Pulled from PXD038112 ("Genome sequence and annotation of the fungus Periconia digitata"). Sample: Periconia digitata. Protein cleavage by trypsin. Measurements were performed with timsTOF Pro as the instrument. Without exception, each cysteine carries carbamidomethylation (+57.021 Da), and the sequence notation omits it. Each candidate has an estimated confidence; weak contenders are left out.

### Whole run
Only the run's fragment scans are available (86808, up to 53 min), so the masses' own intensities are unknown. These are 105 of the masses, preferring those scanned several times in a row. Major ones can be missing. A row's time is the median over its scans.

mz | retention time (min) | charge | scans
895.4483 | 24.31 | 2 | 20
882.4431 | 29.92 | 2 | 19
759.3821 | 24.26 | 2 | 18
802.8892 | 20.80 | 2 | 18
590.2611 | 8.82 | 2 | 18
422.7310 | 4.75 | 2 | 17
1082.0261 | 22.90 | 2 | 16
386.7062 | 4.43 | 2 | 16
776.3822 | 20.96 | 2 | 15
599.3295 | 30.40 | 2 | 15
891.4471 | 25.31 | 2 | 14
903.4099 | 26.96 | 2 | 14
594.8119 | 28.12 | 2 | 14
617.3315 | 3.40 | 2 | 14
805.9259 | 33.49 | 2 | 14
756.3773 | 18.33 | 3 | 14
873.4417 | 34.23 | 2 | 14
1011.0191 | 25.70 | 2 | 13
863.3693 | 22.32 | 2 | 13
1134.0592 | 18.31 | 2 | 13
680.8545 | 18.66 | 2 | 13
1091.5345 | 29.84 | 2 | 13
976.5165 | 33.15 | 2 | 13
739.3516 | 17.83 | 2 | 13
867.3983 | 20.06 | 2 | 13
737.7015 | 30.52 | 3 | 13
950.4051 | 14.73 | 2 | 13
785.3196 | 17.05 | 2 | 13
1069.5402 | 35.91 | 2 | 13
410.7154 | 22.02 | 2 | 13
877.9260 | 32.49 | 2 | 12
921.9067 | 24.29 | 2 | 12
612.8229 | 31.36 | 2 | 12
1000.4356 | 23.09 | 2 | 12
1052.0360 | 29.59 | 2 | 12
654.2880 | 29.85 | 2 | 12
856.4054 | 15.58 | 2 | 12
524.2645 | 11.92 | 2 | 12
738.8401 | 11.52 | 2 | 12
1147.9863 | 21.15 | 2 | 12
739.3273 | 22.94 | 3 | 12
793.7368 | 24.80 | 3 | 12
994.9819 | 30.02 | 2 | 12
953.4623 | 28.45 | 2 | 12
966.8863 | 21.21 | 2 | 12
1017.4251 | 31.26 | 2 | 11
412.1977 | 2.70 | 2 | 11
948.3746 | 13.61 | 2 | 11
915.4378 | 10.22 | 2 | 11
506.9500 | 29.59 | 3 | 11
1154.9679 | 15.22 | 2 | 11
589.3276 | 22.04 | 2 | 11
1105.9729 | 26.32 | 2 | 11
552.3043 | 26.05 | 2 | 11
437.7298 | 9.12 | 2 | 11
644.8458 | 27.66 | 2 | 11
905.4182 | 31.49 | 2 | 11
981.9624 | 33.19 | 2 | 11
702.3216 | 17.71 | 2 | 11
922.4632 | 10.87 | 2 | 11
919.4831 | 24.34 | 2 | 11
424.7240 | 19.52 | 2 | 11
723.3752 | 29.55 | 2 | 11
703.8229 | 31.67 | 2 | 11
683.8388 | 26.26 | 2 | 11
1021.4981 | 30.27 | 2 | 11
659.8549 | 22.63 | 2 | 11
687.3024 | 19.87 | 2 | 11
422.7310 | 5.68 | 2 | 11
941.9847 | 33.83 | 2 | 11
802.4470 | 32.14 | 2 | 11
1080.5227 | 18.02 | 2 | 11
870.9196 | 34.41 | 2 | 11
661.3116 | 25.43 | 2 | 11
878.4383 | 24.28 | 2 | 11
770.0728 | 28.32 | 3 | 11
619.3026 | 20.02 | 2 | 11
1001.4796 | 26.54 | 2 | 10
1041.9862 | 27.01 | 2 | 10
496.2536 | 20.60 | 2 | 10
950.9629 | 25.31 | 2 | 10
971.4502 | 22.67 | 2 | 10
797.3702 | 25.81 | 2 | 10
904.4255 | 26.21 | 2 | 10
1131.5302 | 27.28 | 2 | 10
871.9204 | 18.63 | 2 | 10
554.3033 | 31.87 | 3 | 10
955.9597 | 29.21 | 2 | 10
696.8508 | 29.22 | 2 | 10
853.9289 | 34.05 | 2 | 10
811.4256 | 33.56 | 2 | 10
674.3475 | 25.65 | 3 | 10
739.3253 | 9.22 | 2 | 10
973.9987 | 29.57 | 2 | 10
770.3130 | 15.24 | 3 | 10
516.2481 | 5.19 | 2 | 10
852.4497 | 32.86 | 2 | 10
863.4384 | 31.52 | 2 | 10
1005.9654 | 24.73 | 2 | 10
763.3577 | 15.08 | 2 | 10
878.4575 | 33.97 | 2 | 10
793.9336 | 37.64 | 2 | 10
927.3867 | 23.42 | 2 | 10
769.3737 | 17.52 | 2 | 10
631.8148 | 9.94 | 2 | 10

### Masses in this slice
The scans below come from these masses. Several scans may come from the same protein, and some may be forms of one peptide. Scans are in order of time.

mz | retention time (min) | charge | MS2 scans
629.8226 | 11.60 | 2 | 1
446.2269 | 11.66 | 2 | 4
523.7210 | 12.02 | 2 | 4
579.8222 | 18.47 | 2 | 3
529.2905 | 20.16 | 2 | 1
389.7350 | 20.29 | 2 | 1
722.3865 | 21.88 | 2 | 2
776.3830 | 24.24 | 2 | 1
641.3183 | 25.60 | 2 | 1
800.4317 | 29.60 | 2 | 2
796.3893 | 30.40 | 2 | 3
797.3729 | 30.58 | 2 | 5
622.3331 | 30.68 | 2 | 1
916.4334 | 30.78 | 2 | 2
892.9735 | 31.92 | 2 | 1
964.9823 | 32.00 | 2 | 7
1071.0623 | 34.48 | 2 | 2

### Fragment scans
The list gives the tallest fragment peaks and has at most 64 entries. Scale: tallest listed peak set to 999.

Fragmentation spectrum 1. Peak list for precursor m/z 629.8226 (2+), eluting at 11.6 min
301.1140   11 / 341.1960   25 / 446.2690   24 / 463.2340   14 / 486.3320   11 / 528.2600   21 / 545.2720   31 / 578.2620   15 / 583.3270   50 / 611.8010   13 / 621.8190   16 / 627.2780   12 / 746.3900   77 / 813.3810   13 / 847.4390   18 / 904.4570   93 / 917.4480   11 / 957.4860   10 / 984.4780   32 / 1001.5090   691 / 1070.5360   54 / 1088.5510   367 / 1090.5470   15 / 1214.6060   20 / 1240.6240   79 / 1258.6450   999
Interpretation: GLSPGTYHATVR 99%
Fragment annotation: 446.2690 [y4+], 583.3270 [y5+], 746.3900 [y6+], 847.4390 [y7+], 904.4570 [y8+], 1001.5090 [y9+], 813.3810 [b8+], 984.4780 [y9-NH3+], 1070.5360 [y10-H2O+], 1258.6450 [precursor+]

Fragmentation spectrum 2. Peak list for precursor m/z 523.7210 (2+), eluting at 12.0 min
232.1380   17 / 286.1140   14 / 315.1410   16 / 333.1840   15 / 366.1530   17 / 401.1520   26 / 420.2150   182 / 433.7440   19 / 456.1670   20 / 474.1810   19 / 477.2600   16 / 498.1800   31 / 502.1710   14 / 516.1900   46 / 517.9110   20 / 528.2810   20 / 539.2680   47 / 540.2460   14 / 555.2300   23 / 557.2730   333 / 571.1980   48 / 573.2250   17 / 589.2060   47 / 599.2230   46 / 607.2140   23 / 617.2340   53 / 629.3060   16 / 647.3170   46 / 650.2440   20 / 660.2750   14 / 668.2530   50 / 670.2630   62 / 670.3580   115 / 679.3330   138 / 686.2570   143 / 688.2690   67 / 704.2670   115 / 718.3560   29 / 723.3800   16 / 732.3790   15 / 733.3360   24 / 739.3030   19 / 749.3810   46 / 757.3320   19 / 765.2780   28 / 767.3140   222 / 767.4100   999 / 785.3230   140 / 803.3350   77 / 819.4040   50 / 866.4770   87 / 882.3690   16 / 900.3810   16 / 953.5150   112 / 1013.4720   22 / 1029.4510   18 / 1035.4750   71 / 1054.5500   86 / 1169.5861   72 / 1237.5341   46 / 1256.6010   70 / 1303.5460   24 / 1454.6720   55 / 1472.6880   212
Interpretation: no reliable match

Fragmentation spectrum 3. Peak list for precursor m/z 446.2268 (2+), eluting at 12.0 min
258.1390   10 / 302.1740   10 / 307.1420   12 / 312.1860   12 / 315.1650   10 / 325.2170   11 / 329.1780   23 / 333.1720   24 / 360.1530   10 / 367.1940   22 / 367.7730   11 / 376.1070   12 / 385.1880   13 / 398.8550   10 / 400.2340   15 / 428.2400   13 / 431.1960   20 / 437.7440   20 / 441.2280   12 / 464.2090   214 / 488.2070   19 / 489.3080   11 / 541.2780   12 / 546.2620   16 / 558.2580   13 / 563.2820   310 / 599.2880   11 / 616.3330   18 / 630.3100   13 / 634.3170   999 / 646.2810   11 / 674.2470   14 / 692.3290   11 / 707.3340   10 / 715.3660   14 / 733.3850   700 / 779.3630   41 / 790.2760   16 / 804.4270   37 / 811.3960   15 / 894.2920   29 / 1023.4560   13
Interpretation: not identified

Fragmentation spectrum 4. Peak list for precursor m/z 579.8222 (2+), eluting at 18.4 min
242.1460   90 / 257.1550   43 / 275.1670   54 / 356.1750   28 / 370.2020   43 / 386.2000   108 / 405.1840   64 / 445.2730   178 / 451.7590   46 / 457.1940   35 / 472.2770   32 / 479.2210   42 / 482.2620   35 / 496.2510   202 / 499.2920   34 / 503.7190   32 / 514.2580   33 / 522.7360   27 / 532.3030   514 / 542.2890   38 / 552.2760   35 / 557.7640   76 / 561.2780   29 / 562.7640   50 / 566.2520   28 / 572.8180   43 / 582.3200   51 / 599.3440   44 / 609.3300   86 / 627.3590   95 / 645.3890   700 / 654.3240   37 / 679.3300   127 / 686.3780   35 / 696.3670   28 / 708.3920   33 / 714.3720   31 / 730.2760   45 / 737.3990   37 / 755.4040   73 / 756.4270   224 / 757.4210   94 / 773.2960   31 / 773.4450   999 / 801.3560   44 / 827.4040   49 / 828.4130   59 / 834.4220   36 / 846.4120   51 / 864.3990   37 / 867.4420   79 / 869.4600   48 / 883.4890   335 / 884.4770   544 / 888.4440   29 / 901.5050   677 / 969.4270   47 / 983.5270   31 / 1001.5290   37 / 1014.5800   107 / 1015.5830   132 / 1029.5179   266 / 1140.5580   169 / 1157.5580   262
Interpretation: GSLQQLSGIQK 99%
Fragment annotation: 275.1670 [y2+], 445.2730 [y4+], 532.3030 [y5+], 645.3890 [y6+], 773.4450 [y7+], 901.5050 [y8+], 1014.5800 [y9+], 386.2000 [b4+], 514.2580 [b5+], 714.3720 [b7+], 884.4770 [b9+], 883.4890 [y8-H2O+], 496.2510 [b5-H2O+], 609.3300 [b6-H2O+], 696.3670 [b7-H2O+], 867.4420 [b9-NH3+], 686.3780 [a7+], 242.1460 [internal LQ], 1015.5830 [y9+ 13C]

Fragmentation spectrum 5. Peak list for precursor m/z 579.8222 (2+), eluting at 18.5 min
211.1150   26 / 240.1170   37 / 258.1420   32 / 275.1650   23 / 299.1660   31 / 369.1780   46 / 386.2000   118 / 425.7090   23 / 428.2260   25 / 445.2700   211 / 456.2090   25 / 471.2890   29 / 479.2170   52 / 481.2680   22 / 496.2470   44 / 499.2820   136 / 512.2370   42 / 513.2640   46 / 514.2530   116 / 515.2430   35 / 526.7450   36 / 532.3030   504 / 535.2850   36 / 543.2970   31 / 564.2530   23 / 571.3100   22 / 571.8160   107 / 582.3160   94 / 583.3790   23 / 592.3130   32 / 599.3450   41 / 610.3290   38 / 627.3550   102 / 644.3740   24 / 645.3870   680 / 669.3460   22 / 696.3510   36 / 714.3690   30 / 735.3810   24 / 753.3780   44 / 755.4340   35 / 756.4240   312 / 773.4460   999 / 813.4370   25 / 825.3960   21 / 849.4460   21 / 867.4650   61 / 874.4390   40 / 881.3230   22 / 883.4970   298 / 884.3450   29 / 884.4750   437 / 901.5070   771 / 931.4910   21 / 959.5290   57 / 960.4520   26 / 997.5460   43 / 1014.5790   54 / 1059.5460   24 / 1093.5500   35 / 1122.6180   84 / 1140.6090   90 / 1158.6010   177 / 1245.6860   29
The same precursor as scan 4 and at about the same time. Shared peaks include that scan's b9+, y2+, y4+, y5+, y6+, y7+, y8+ and y9+.
Interpretation: GSLQQLSGIQK 99%
Fragment annotation: 275.1650 [y2+], 445.2700 [y4+], 532.3030 [y5+], 645.3870 [y6+], 773.4460 [y7+], 901.5070 [y8+], 1014.5790 [y9+], 258.1420 [b3+], 386.2000 [b4+], 514.2530 [b5+], 714.3690 [b7+], 884.4750 [b9+], 755.4340 [y7-H2O+], 756.4240 [y7-NH3+], 883.4970 [y8-H2O+], 997.5460 [y9-NH3+], 499.2820 [y9-NH3++], 369.1780 [b4-NH3+], 496.2470 [b5-H2O+], 696.3510 [b7-H2O+], 753.3780 [b8-H2O+], 571.3100 [precursor-NH3++], 299.1660 [internal GIQ]

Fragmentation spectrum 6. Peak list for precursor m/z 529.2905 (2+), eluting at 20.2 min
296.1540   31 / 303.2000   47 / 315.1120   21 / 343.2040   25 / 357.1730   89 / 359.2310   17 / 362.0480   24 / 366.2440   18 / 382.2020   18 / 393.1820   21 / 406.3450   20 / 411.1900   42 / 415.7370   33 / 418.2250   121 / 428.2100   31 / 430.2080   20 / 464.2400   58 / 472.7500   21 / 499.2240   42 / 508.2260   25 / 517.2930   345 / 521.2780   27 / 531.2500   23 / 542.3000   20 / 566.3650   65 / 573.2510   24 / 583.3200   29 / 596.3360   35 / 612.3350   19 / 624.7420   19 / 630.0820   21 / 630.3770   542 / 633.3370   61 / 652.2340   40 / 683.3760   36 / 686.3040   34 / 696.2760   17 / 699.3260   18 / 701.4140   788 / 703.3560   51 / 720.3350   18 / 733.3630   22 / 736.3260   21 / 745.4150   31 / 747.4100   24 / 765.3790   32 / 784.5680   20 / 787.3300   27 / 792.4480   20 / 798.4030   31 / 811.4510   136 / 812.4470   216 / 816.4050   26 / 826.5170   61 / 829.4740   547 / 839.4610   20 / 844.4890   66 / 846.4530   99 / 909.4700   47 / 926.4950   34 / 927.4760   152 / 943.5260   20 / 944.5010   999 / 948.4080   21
Interpretation: IDQALVDGVK 99%
Fragment annotation: 303.2000 [y3+], 418.2250 [y4+], 517.2930 [y5+], 630.3770 [y6+], 701.4140 [y7+], 829.4740 [y8+], 944.5010 [y9+], 472.7500 [y9++], 357.1730 [b3+], 428.2100 [b4+], 811.4510 [y8-H2O+], 812.4470 [y8-NH3+], 926.4950 [y9-H2O+], 927.4760 [y9-NH3+], 464.2400 [y9-NH3++]

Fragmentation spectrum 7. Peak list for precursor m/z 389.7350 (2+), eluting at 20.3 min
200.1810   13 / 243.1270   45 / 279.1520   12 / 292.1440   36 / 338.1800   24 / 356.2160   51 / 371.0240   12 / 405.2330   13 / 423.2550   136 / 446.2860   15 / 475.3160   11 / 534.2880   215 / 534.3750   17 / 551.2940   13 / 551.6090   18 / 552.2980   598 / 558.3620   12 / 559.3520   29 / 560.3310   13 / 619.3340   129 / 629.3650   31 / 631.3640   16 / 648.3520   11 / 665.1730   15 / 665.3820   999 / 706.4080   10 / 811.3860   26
Interpretation: no reliable match

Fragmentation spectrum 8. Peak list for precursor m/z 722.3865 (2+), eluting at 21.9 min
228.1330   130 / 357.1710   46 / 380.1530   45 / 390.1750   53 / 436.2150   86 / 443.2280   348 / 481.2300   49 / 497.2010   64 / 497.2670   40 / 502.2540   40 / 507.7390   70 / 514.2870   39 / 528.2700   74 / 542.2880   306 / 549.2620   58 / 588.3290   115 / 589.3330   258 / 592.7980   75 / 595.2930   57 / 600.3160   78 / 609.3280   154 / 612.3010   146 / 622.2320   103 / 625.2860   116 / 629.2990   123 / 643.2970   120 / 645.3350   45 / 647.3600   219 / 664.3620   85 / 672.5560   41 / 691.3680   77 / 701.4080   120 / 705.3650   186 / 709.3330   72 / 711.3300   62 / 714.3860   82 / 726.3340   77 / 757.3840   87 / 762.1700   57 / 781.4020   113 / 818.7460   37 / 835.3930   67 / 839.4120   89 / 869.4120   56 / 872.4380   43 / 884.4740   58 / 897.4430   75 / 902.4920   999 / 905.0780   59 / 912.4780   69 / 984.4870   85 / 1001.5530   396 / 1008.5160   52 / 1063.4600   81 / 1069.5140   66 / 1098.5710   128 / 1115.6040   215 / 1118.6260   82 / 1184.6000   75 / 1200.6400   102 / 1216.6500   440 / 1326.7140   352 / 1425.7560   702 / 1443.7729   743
Interpretation: VQTNVSNIQEAIK 99%
Fragment annotation: 588.3290 [y5+], 701.4080 [y6+], 902.4920 [y8+], 1001.5530 [y9+], 1115.6040 [y10+], 1216.6500 [y11+], 228.1330 [b2+], 443.2280 [b4+], 542.2880 [b5+], 1184.6000 [b11+], 884.4740 [y8-H2O+], 1098.5710 [y10-NH3+], 600.3160 [y11-NH3++], 1326.7140 [y12-H2O+], 612.3010 [b6-NH3+], 726.3340 [b7-NH3+], 839.4120 [b8-NH3+], 1443.7729 [precursor+]

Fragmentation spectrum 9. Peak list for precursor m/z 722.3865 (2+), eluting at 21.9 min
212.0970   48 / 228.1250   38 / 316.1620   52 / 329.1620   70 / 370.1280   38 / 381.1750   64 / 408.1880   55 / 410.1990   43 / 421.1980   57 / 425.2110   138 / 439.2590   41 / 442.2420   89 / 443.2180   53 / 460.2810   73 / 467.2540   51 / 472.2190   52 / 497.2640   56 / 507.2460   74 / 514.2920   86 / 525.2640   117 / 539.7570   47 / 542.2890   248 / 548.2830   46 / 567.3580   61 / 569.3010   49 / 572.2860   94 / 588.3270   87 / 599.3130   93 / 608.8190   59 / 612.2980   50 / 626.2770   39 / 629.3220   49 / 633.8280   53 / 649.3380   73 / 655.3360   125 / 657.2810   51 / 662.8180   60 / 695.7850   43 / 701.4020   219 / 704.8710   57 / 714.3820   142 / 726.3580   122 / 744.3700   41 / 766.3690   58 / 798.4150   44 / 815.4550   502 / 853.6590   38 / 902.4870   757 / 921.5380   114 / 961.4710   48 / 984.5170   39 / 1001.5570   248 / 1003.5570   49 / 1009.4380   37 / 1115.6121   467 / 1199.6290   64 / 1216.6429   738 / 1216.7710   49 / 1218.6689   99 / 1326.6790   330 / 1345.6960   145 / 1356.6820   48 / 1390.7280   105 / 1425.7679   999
The same precursor as scan 8 and at about the same time. The peaks in common include scan 8's b4+, b5+, y5+, y6+, y8+, y9+, y10+ and y11+.
Interpretation: VQTNVSNIQEAIK 99%
Fragment annotation: 460.2810 [y4+], 588.3270 [y5+], 701.4020 [y6+], 815.4550 [y7+], 902.4870 [y8+], 1001.5570 [y9+], 1115.6121 [y10+], 1216.6429 [y11+], 608.8190 [y11++], 443.2180 [b4+], 542.2890 [b5+], 629.3220 [b6+], 984.5170 [b9+], 798.4150 [y7-NH3+], 1199.6290 [y11-NH3+], 1326.6790 [y12-H2O+], 425.2110 [b4-H2O+], 525.2640 [b5-NH3+], 612.2980 [b6-NH3+], 514.2920 [a5+]

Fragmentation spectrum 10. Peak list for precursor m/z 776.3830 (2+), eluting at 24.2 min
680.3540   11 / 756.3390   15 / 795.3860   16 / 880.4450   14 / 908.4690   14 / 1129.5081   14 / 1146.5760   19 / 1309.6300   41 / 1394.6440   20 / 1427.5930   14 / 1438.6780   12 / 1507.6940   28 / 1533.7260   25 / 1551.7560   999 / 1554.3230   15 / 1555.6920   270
Interpretation: LEYTHLDGAEIYK 90%
Fragment annotation: 680.3540 [y6+], 795.3860 [y7+], 908.4690 [y8+], 1146.5760 [y10+], 1309.6300 [y11+], 1438.6780 [y12+], 1129.5081 [b10+], 1551.7560 [precursor+]

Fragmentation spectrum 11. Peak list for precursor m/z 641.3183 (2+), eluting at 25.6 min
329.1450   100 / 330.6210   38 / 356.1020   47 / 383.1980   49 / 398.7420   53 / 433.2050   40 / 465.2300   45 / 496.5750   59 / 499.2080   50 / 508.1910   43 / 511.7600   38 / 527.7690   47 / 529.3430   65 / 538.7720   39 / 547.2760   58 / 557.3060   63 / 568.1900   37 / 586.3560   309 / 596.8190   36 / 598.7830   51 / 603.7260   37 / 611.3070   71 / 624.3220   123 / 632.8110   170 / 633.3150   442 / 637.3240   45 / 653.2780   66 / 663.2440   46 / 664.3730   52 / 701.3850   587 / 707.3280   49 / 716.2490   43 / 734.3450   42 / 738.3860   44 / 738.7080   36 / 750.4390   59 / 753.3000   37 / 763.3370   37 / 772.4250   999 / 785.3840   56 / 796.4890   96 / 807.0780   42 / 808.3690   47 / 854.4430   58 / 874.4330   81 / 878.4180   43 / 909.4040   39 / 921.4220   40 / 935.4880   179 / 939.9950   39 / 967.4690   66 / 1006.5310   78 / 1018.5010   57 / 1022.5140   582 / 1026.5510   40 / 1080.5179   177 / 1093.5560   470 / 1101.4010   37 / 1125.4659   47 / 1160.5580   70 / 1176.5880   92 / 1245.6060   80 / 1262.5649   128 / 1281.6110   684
Interpretation: STASYADGLAGLR 99%
Fragment annotation: 529.3430 [y5+], 586.3560 [y6+], 701.3850 [y7+], 772.4250 [y8+], 935.4880 [y9+], 1022.5140 [y10+], 511.7600 [y10++], 1093.5560 [y11+], 547.2760 [y11++], 753.3000 [b8+], 538.7720 [y11-NH3++], 1176.5880 [y12-H2O+], 329.1450 [b4-H2O+], 632.8110 [precursor-NH3++]

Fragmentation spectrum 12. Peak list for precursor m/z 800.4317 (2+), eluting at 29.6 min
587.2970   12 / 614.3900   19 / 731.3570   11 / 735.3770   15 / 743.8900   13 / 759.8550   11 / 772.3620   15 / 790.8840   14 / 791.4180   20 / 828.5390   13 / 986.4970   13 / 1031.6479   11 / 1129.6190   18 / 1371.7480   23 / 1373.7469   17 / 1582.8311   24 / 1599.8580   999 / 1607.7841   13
Interpretation: LDKNDADTLVGVIAR 90%
Fragment annotation: 614.3900 [y6+], 828.5390 [y8+], 1129.6190 [y11+], 1371.7480 [y13+], 743.8900 [y14++], 772.3620 [b7+], 986.4970 [b9+], 735.3770 [y14-NH3++], 791.4180 [precursor-H2O++], 1599.8580 [precursor+]

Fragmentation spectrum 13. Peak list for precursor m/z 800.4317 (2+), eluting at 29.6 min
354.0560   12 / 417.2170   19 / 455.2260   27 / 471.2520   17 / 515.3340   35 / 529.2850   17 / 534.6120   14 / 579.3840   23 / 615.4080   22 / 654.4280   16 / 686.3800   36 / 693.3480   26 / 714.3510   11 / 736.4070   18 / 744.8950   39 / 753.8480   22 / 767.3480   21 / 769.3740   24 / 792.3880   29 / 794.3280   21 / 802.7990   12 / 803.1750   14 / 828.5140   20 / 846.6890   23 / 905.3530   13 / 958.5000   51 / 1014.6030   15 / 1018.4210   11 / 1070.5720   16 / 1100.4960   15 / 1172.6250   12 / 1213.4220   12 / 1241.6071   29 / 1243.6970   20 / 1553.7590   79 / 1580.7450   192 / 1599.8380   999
Interpretation: LDKNDADTLVGVIAR 90%
Fragment annotation: 515.3340 [y5+], 828.5140 [y8+], 1014.6030 [y10+], 686.3800 [y13++], 471.2520 [b4+]

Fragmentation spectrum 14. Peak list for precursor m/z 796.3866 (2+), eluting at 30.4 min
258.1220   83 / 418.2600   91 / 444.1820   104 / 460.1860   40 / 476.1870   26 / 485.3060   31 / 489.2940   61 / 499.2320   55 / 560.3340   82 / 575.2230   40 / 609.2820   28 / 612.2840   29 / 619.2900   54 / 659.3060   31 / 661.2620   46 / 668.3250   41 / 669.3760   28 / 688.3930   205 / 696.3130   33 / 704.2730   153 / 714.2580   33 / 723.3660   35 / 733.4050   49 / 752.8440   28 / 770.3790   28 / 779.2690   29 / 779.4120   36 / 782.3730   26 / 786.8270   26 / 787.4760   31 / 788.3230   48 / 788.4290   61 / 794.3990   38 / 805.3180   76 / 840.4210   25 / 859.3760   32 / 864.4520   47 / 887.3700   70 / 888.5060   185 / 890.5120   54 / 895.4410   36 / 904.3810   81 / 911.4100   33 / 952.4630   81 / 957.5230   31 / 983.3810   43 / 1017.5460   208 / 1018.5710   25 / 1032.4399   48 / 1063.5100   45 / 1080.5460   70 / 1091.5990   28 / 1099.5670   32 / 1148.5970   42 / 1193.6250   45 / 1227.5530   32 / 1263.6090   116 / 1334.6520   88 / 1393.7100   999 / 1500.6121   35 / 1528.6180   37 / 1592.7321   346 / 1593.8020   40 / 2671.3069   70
Interpretation: AWADMETVQAAGLTK 99%
Fragment annotation: 418.2600 [y4+], 489.2940 [y5+], 560.3340 [y6+], 688.3930 [y7+], 787.4760 [y8+], 888.5060 [y9+], 1017.5460 [y10+], 1148.5970 [y11+], 1263.6090 [y12+], 1334.6520 [y13+], 258.1220 [b2+], 444.1820 [b4+], 575.2230 [b5+], 704.2730 [b6+], 805.3180 [b7+], 904.3810 [b8+], 1032.4399 [b9+], 659.3060 [y13-NH3++]

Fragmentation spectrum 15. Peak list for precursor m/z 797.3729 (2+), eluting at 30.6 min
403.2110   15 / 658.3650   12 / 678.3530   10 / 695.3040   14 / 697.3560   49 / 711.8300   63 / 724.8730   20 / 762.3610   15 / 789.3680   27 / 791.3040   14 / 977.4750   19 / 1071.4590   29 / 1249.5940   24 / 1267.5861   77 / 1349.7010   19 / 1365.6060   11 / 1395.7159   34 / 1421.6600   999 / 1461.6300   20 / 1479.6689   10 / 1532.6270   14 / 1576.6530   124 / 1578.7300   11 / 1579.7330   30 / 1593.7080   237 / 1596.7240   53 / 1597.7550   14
Interpretation: ATPGPVDDYMASLEK 90%
Fragment annotation: 678.3530 [y6+], 1071.4590 [y9+], 1267.5861 [y11+], 1421.6600 [y13+], 1249.5940 [y11-H2O+]

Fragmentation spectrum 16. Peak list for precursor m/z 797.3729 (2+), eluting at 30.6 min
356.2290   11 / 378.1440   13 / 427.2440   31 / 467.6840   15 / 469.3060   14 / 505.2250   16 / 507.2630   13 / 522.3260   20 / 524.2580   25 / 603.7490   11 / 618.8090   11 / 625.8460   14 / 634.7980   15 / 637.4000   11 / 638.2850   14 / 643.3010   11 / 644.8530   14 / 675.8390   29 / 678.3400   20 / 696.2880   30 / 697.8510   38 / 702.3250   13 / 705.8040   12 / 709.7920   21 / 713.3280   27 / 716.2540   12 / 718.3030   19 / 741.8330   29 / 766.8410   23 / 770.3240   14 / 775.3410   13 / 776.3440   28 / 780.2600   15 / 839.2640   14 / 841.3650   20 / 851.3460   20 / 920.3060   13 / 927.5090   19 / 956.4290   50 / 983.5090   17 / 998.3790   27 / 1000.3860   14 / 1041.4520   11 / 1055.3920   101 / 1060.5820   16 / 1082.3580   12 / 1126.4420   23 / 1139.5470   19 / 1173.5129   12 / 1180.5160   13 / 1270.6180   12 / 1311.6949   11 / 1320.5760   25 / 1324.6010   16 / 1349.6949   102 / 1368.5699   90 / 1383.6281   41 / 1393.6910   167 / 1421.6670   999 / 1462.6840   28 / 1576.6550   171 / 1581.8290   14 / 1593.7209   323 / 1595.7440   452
Interpretation: ATPGPVDDYMASLEK 85%; alternatively other 15%
Fragment annotation: 678.3400 [y6+], 956.4290 [y8+], 1324.6010 [y12+], 1421.6670 [y13+], 702.3250 [y13-H2O++]

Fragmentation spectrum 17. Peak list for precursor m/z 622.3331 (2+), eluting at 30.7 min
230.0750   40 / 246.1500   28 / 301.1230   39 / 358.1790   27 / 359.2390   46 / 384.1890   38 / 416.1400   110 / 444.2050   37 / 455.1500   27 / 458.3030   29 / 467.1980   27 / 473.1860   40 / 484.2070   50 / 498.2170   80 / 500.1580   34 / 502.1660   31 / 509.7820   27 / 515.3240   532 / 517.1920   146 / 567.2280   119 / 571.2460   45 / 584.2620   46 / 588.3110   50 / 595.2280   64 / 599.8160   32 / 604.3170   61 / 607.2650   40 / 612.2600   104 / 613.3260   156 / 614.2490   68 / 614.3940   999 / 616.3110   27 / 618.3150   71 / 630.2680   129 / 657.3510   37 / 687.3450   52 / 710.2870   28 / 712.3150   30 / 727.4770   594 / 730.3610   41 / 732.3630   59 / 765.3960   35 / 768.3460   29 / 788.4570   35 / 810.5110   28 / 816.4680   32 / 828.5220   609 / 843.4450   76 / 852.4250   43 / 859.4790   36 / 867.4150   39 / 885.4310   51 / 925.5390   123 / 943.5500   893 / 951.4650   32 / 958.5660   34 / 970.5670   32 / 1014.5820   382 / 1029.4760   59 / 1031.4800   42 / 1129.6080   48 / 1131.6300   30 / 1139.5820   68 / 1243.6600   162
Relative to scan 12, this peptide measures about 356.20 Da lighter. Shared peaks include scan 12's y6+, y8+ and y11+.
Interpretation: NDADTLVGVIAR 99%
Fragment annotation: 246.1500 [y2+], 359.2390 [y3+], 458.3030 [y4+], 515.3240 [y5+], 614.3940 [y6+], 727.4770 [y7+], 828.5220 [y8+], 943.5500 [y9+], 1014.5820 [y10+], 1129.6080 [y11+], 230.0750 [b2+], 416.1400 [b4+], 517.1920 [b5+], 630.2680 [b6+], 885.4310 [b9+], 810.5110 [y8-H2O+], 925.5390 [y9-H2O+], 500.1580 [b5-NH3+], 612.2600 [b6-H2O+], 712.3150 [b7-NH3+], 768.3460 [b8-H2O+], 867.4150 [b9-H2O+], 613.3260 [precursor-H2O++], 1243.6600 [precursor+]

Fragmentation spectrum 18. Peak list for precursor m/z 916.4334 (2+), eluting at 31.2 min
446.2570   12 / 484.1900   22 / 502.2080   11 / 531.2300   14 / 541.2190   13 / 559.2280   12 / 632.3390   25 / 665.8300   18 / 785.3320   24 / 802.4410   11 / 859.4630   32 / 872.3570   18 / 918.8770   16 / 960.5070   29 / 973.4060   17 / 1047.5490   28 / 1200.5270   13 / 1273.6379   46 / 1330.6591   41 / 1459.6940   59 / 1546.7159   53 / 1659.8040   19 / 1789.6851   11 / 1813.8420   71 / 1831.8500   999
Interpretation: GDISEGPESTGGIWEAVK 99%
Fragment annotation: 446.2570 [y4+], 632.3390 [y5+], 802.4410 [y7+], 859.4630 [y8+], 960.5070 [y9+], 1047.5490 [y10+], 1273.6379 [y12+], 1330.6591 [y13+], 665.8300 [y13++], 1459.6940 [y14+], 1546.7159 [y15+], 1659.8040 [y16+], 502.2080 [b5+], 559.2280 [b6+], 785.3320 [b8+], 872.3570 [b9+], 973.4060 [b10+], 1200.5270 [b13+], 541.2190 [b6-H2O+], 1831.8500 [precursor+]

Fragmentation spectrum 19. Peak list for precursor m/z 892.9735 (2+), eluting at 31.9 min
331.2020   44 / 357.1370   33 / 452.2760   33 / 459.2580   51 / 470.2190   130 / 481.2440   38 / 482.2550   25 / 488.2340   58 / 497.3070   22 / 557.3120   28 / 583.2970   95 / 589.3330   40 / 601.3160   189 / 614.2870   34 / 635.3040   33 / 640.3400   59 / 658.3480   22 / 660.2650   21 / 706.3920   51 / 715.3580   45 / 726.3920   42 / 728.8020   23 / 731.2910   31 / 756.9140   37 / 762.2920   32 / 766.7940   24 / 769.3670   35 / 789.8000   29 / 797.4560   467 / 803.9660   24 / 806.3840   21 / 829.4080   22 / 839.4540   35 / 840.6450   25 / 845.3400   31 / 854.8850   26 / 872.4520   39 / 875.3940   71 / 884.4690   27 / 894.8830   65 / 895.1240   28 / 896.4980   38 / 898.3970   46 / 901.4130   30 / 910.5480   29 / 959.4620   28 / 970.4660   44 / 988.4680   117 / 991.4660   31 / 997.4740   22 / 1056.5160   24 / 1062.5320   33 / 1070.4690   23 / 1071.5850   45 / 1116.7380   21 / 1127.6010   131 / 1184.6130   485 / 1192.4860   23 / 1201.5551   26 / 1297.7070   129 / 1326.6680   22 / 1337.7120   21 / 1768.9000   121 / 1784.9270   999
Interpretation: GTDTLIGGCIPLQQGVR 90%
Fragment annotation: 797.4560 [y7+], 910.5480 [y8+], 1127.6010 [y10+], 1184.6130 [y11+], 1297.7070 [y12+], 488.2340 [b5+], 601.3160 [b6+], 658.3480 [b7+], 715.3580 [b8+], 875.3940 [b9+], 988.4680 [b10+], 1326.6680 [b13+], 357.1370 [b4-H2O+], 470.2190 [b5-H2O+], 583.2970 [b6-H2O+], 640.3400 [b7-H2O+], 970.4660 [b10-H2O+], 884.4690 [precursor-NH3++], 1784.9270 [precursor+]

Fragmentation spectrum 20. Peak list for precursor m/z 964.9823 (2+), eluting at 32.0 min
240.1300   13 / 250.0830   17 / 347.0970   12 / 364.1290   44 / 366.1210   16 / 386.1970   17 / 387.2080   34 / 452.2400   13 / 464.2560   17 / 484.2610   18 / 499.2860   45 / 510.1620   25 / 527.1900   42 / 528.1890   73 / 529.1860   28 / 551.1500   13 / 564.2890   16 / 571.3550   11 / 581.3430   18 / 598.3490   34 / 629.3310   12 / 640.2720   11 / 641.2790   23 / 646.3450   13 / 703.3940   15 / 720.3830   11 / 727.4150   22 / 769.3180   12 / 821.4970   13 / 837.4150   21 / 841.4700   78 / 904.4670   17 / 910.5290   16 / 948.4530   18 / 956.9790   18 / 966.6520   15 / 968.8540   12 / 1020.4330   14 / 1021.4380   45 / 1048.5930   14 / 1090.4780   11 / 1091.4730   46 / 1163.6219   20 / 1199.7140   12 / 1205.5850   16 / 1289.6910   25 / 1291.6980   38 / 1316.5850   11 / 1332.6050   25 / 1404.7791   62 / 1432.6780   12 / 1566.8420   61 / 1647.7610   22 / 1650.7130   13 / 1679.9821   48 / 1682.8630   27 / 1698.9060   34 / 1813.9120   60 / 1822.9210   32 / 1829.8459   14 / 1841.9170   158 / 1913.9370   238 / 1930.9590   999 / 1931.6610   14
Interpretation: none found

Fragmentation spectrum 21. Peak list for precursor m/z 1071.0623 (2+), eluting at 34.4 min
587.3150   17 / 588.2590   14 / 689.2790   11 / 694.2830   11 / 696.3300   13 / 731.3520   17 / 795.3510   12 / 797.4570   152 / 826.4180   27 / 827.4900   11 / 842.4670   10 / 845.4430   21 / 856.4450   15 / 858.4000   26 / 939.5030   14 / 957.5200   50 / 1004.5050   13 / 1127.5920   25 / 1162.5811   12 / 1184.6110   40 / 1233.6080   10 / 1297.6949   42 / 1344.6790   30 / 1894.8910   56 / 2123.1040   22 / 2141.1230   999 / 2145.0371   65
Against scan 19, the neutral mass is about 356.18 Da heavier. Recurring here: that scan's y7+, y10+, y11+ and y12+.
Interpretation: ATIAGTDTLIGGCIPLQQGVR 90%
Fragment annotation: 797.4570 [y7+], 1127.5920 [y10+], 1184.6110 [y11+], 1297.6949 [y12+], 731.3520 [b8+], 957.5200 [b10+], 1344.6790 [b14+], 826.4180 [b9-H2O+], 939.5030 [b10-H2O+], 2141.1230 [precursor+]

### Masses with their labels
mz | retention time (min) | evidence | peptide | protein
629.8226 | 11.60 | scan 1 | GLSPGTYHATVR | Superoxide dismutase 1 copper chaperone (A0A9W4UP56)
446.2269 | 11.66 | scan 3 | unknown | -
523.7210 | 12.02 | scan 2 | unknown | -
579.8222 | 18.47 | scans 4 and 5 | GSLQQLSGIQK | Superoxide dismutase 1 copper chaperone (A0A9W4UP56)
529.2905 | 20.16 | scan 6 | IDQALVDGVK | NADP-dependent oxidoreductase domain-containing protein (A0A9W4UBE8)
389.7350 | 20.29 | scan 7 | unknown | -
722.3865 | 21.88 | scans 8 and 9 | VQTNVSNIQEAIK | NADP-dependent oxidoreductase domain-containing protein (A0A9W4UBE8)
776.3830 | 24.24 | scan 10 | LEYTHLDGAEIYK | NADP-dependent oxidoreductase domain-containing protein (A0A9W4UBE8)
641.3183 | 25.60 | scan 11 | STASYADGLAGLR | N-acetylglucosamine-6-phosphate deacetylase (A0A9W4URB7)
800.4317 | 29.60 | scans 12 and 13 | LDKNDADTLVGVIAR | Superoxide dismutase 1 copper chaperone (A0A9W4UP56)
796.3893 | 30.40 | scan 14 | AWADMETVQAAGLTK | NADP-dependent oxidoreductase domain-containing protein (A0A9W4UBE8)
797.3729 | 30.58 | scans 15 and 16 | ATPGPVDDYMASLEK | NADP-dependent oxidoreductase domain-containing protein (A0A9W4UBE8)
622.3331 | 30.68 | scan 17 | NDADTLVGVIAR | Superoxide dismutase 1 copper chaperone (A0A9W4UP56)
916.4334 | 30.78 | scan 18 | GDISEGPESTGGIWEAVK | Superoxide dismutase 1 copper chaperone (A0A9W4UP56)
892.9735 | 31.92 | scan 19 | GTDTLIGGCIPLQQGVR | N-acetylglucosamine-6-phosphate deacetylase (A0A9W4URB7)
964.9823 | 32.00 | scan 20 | unknown | -
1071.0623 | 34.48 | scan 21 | ATIAGTDTLIGGCIPLQQGVR | N-acetylglucosamine-6-phosphate deacetylase (A0A9W4URB7)

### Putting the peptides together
- Scans 1, 4, 5, 12, 13, 17 and 18: 5 peptides of Superoxide dismutase 1 copper chaperone (PDIGIT_LOCUS13519, A0A9W4UP56). These scans cover residues 25-35, 116-127, 130-147 and 198-212 of its 244 residues.
- Scans 6, 8, 9, 10, 14, 15 and 16: 5 peptides of NADP-dependent oxidoreductase domain-containing protein (PDIGIT_LOCUS4205, A0A9W4UBE8). These scans cover residues 39-48, 53-65, 90-102, 133-147 and 209-223 of its 296 residues.
- Scans 11, 19 and 21: 3 peptides of N-acetylglucosamine-6-phosphate deacetylase (PDIGIT_LOCUS12727, A0A9W4URB7). These scans cover residues 201-213 and 317-337 of its 418 residues.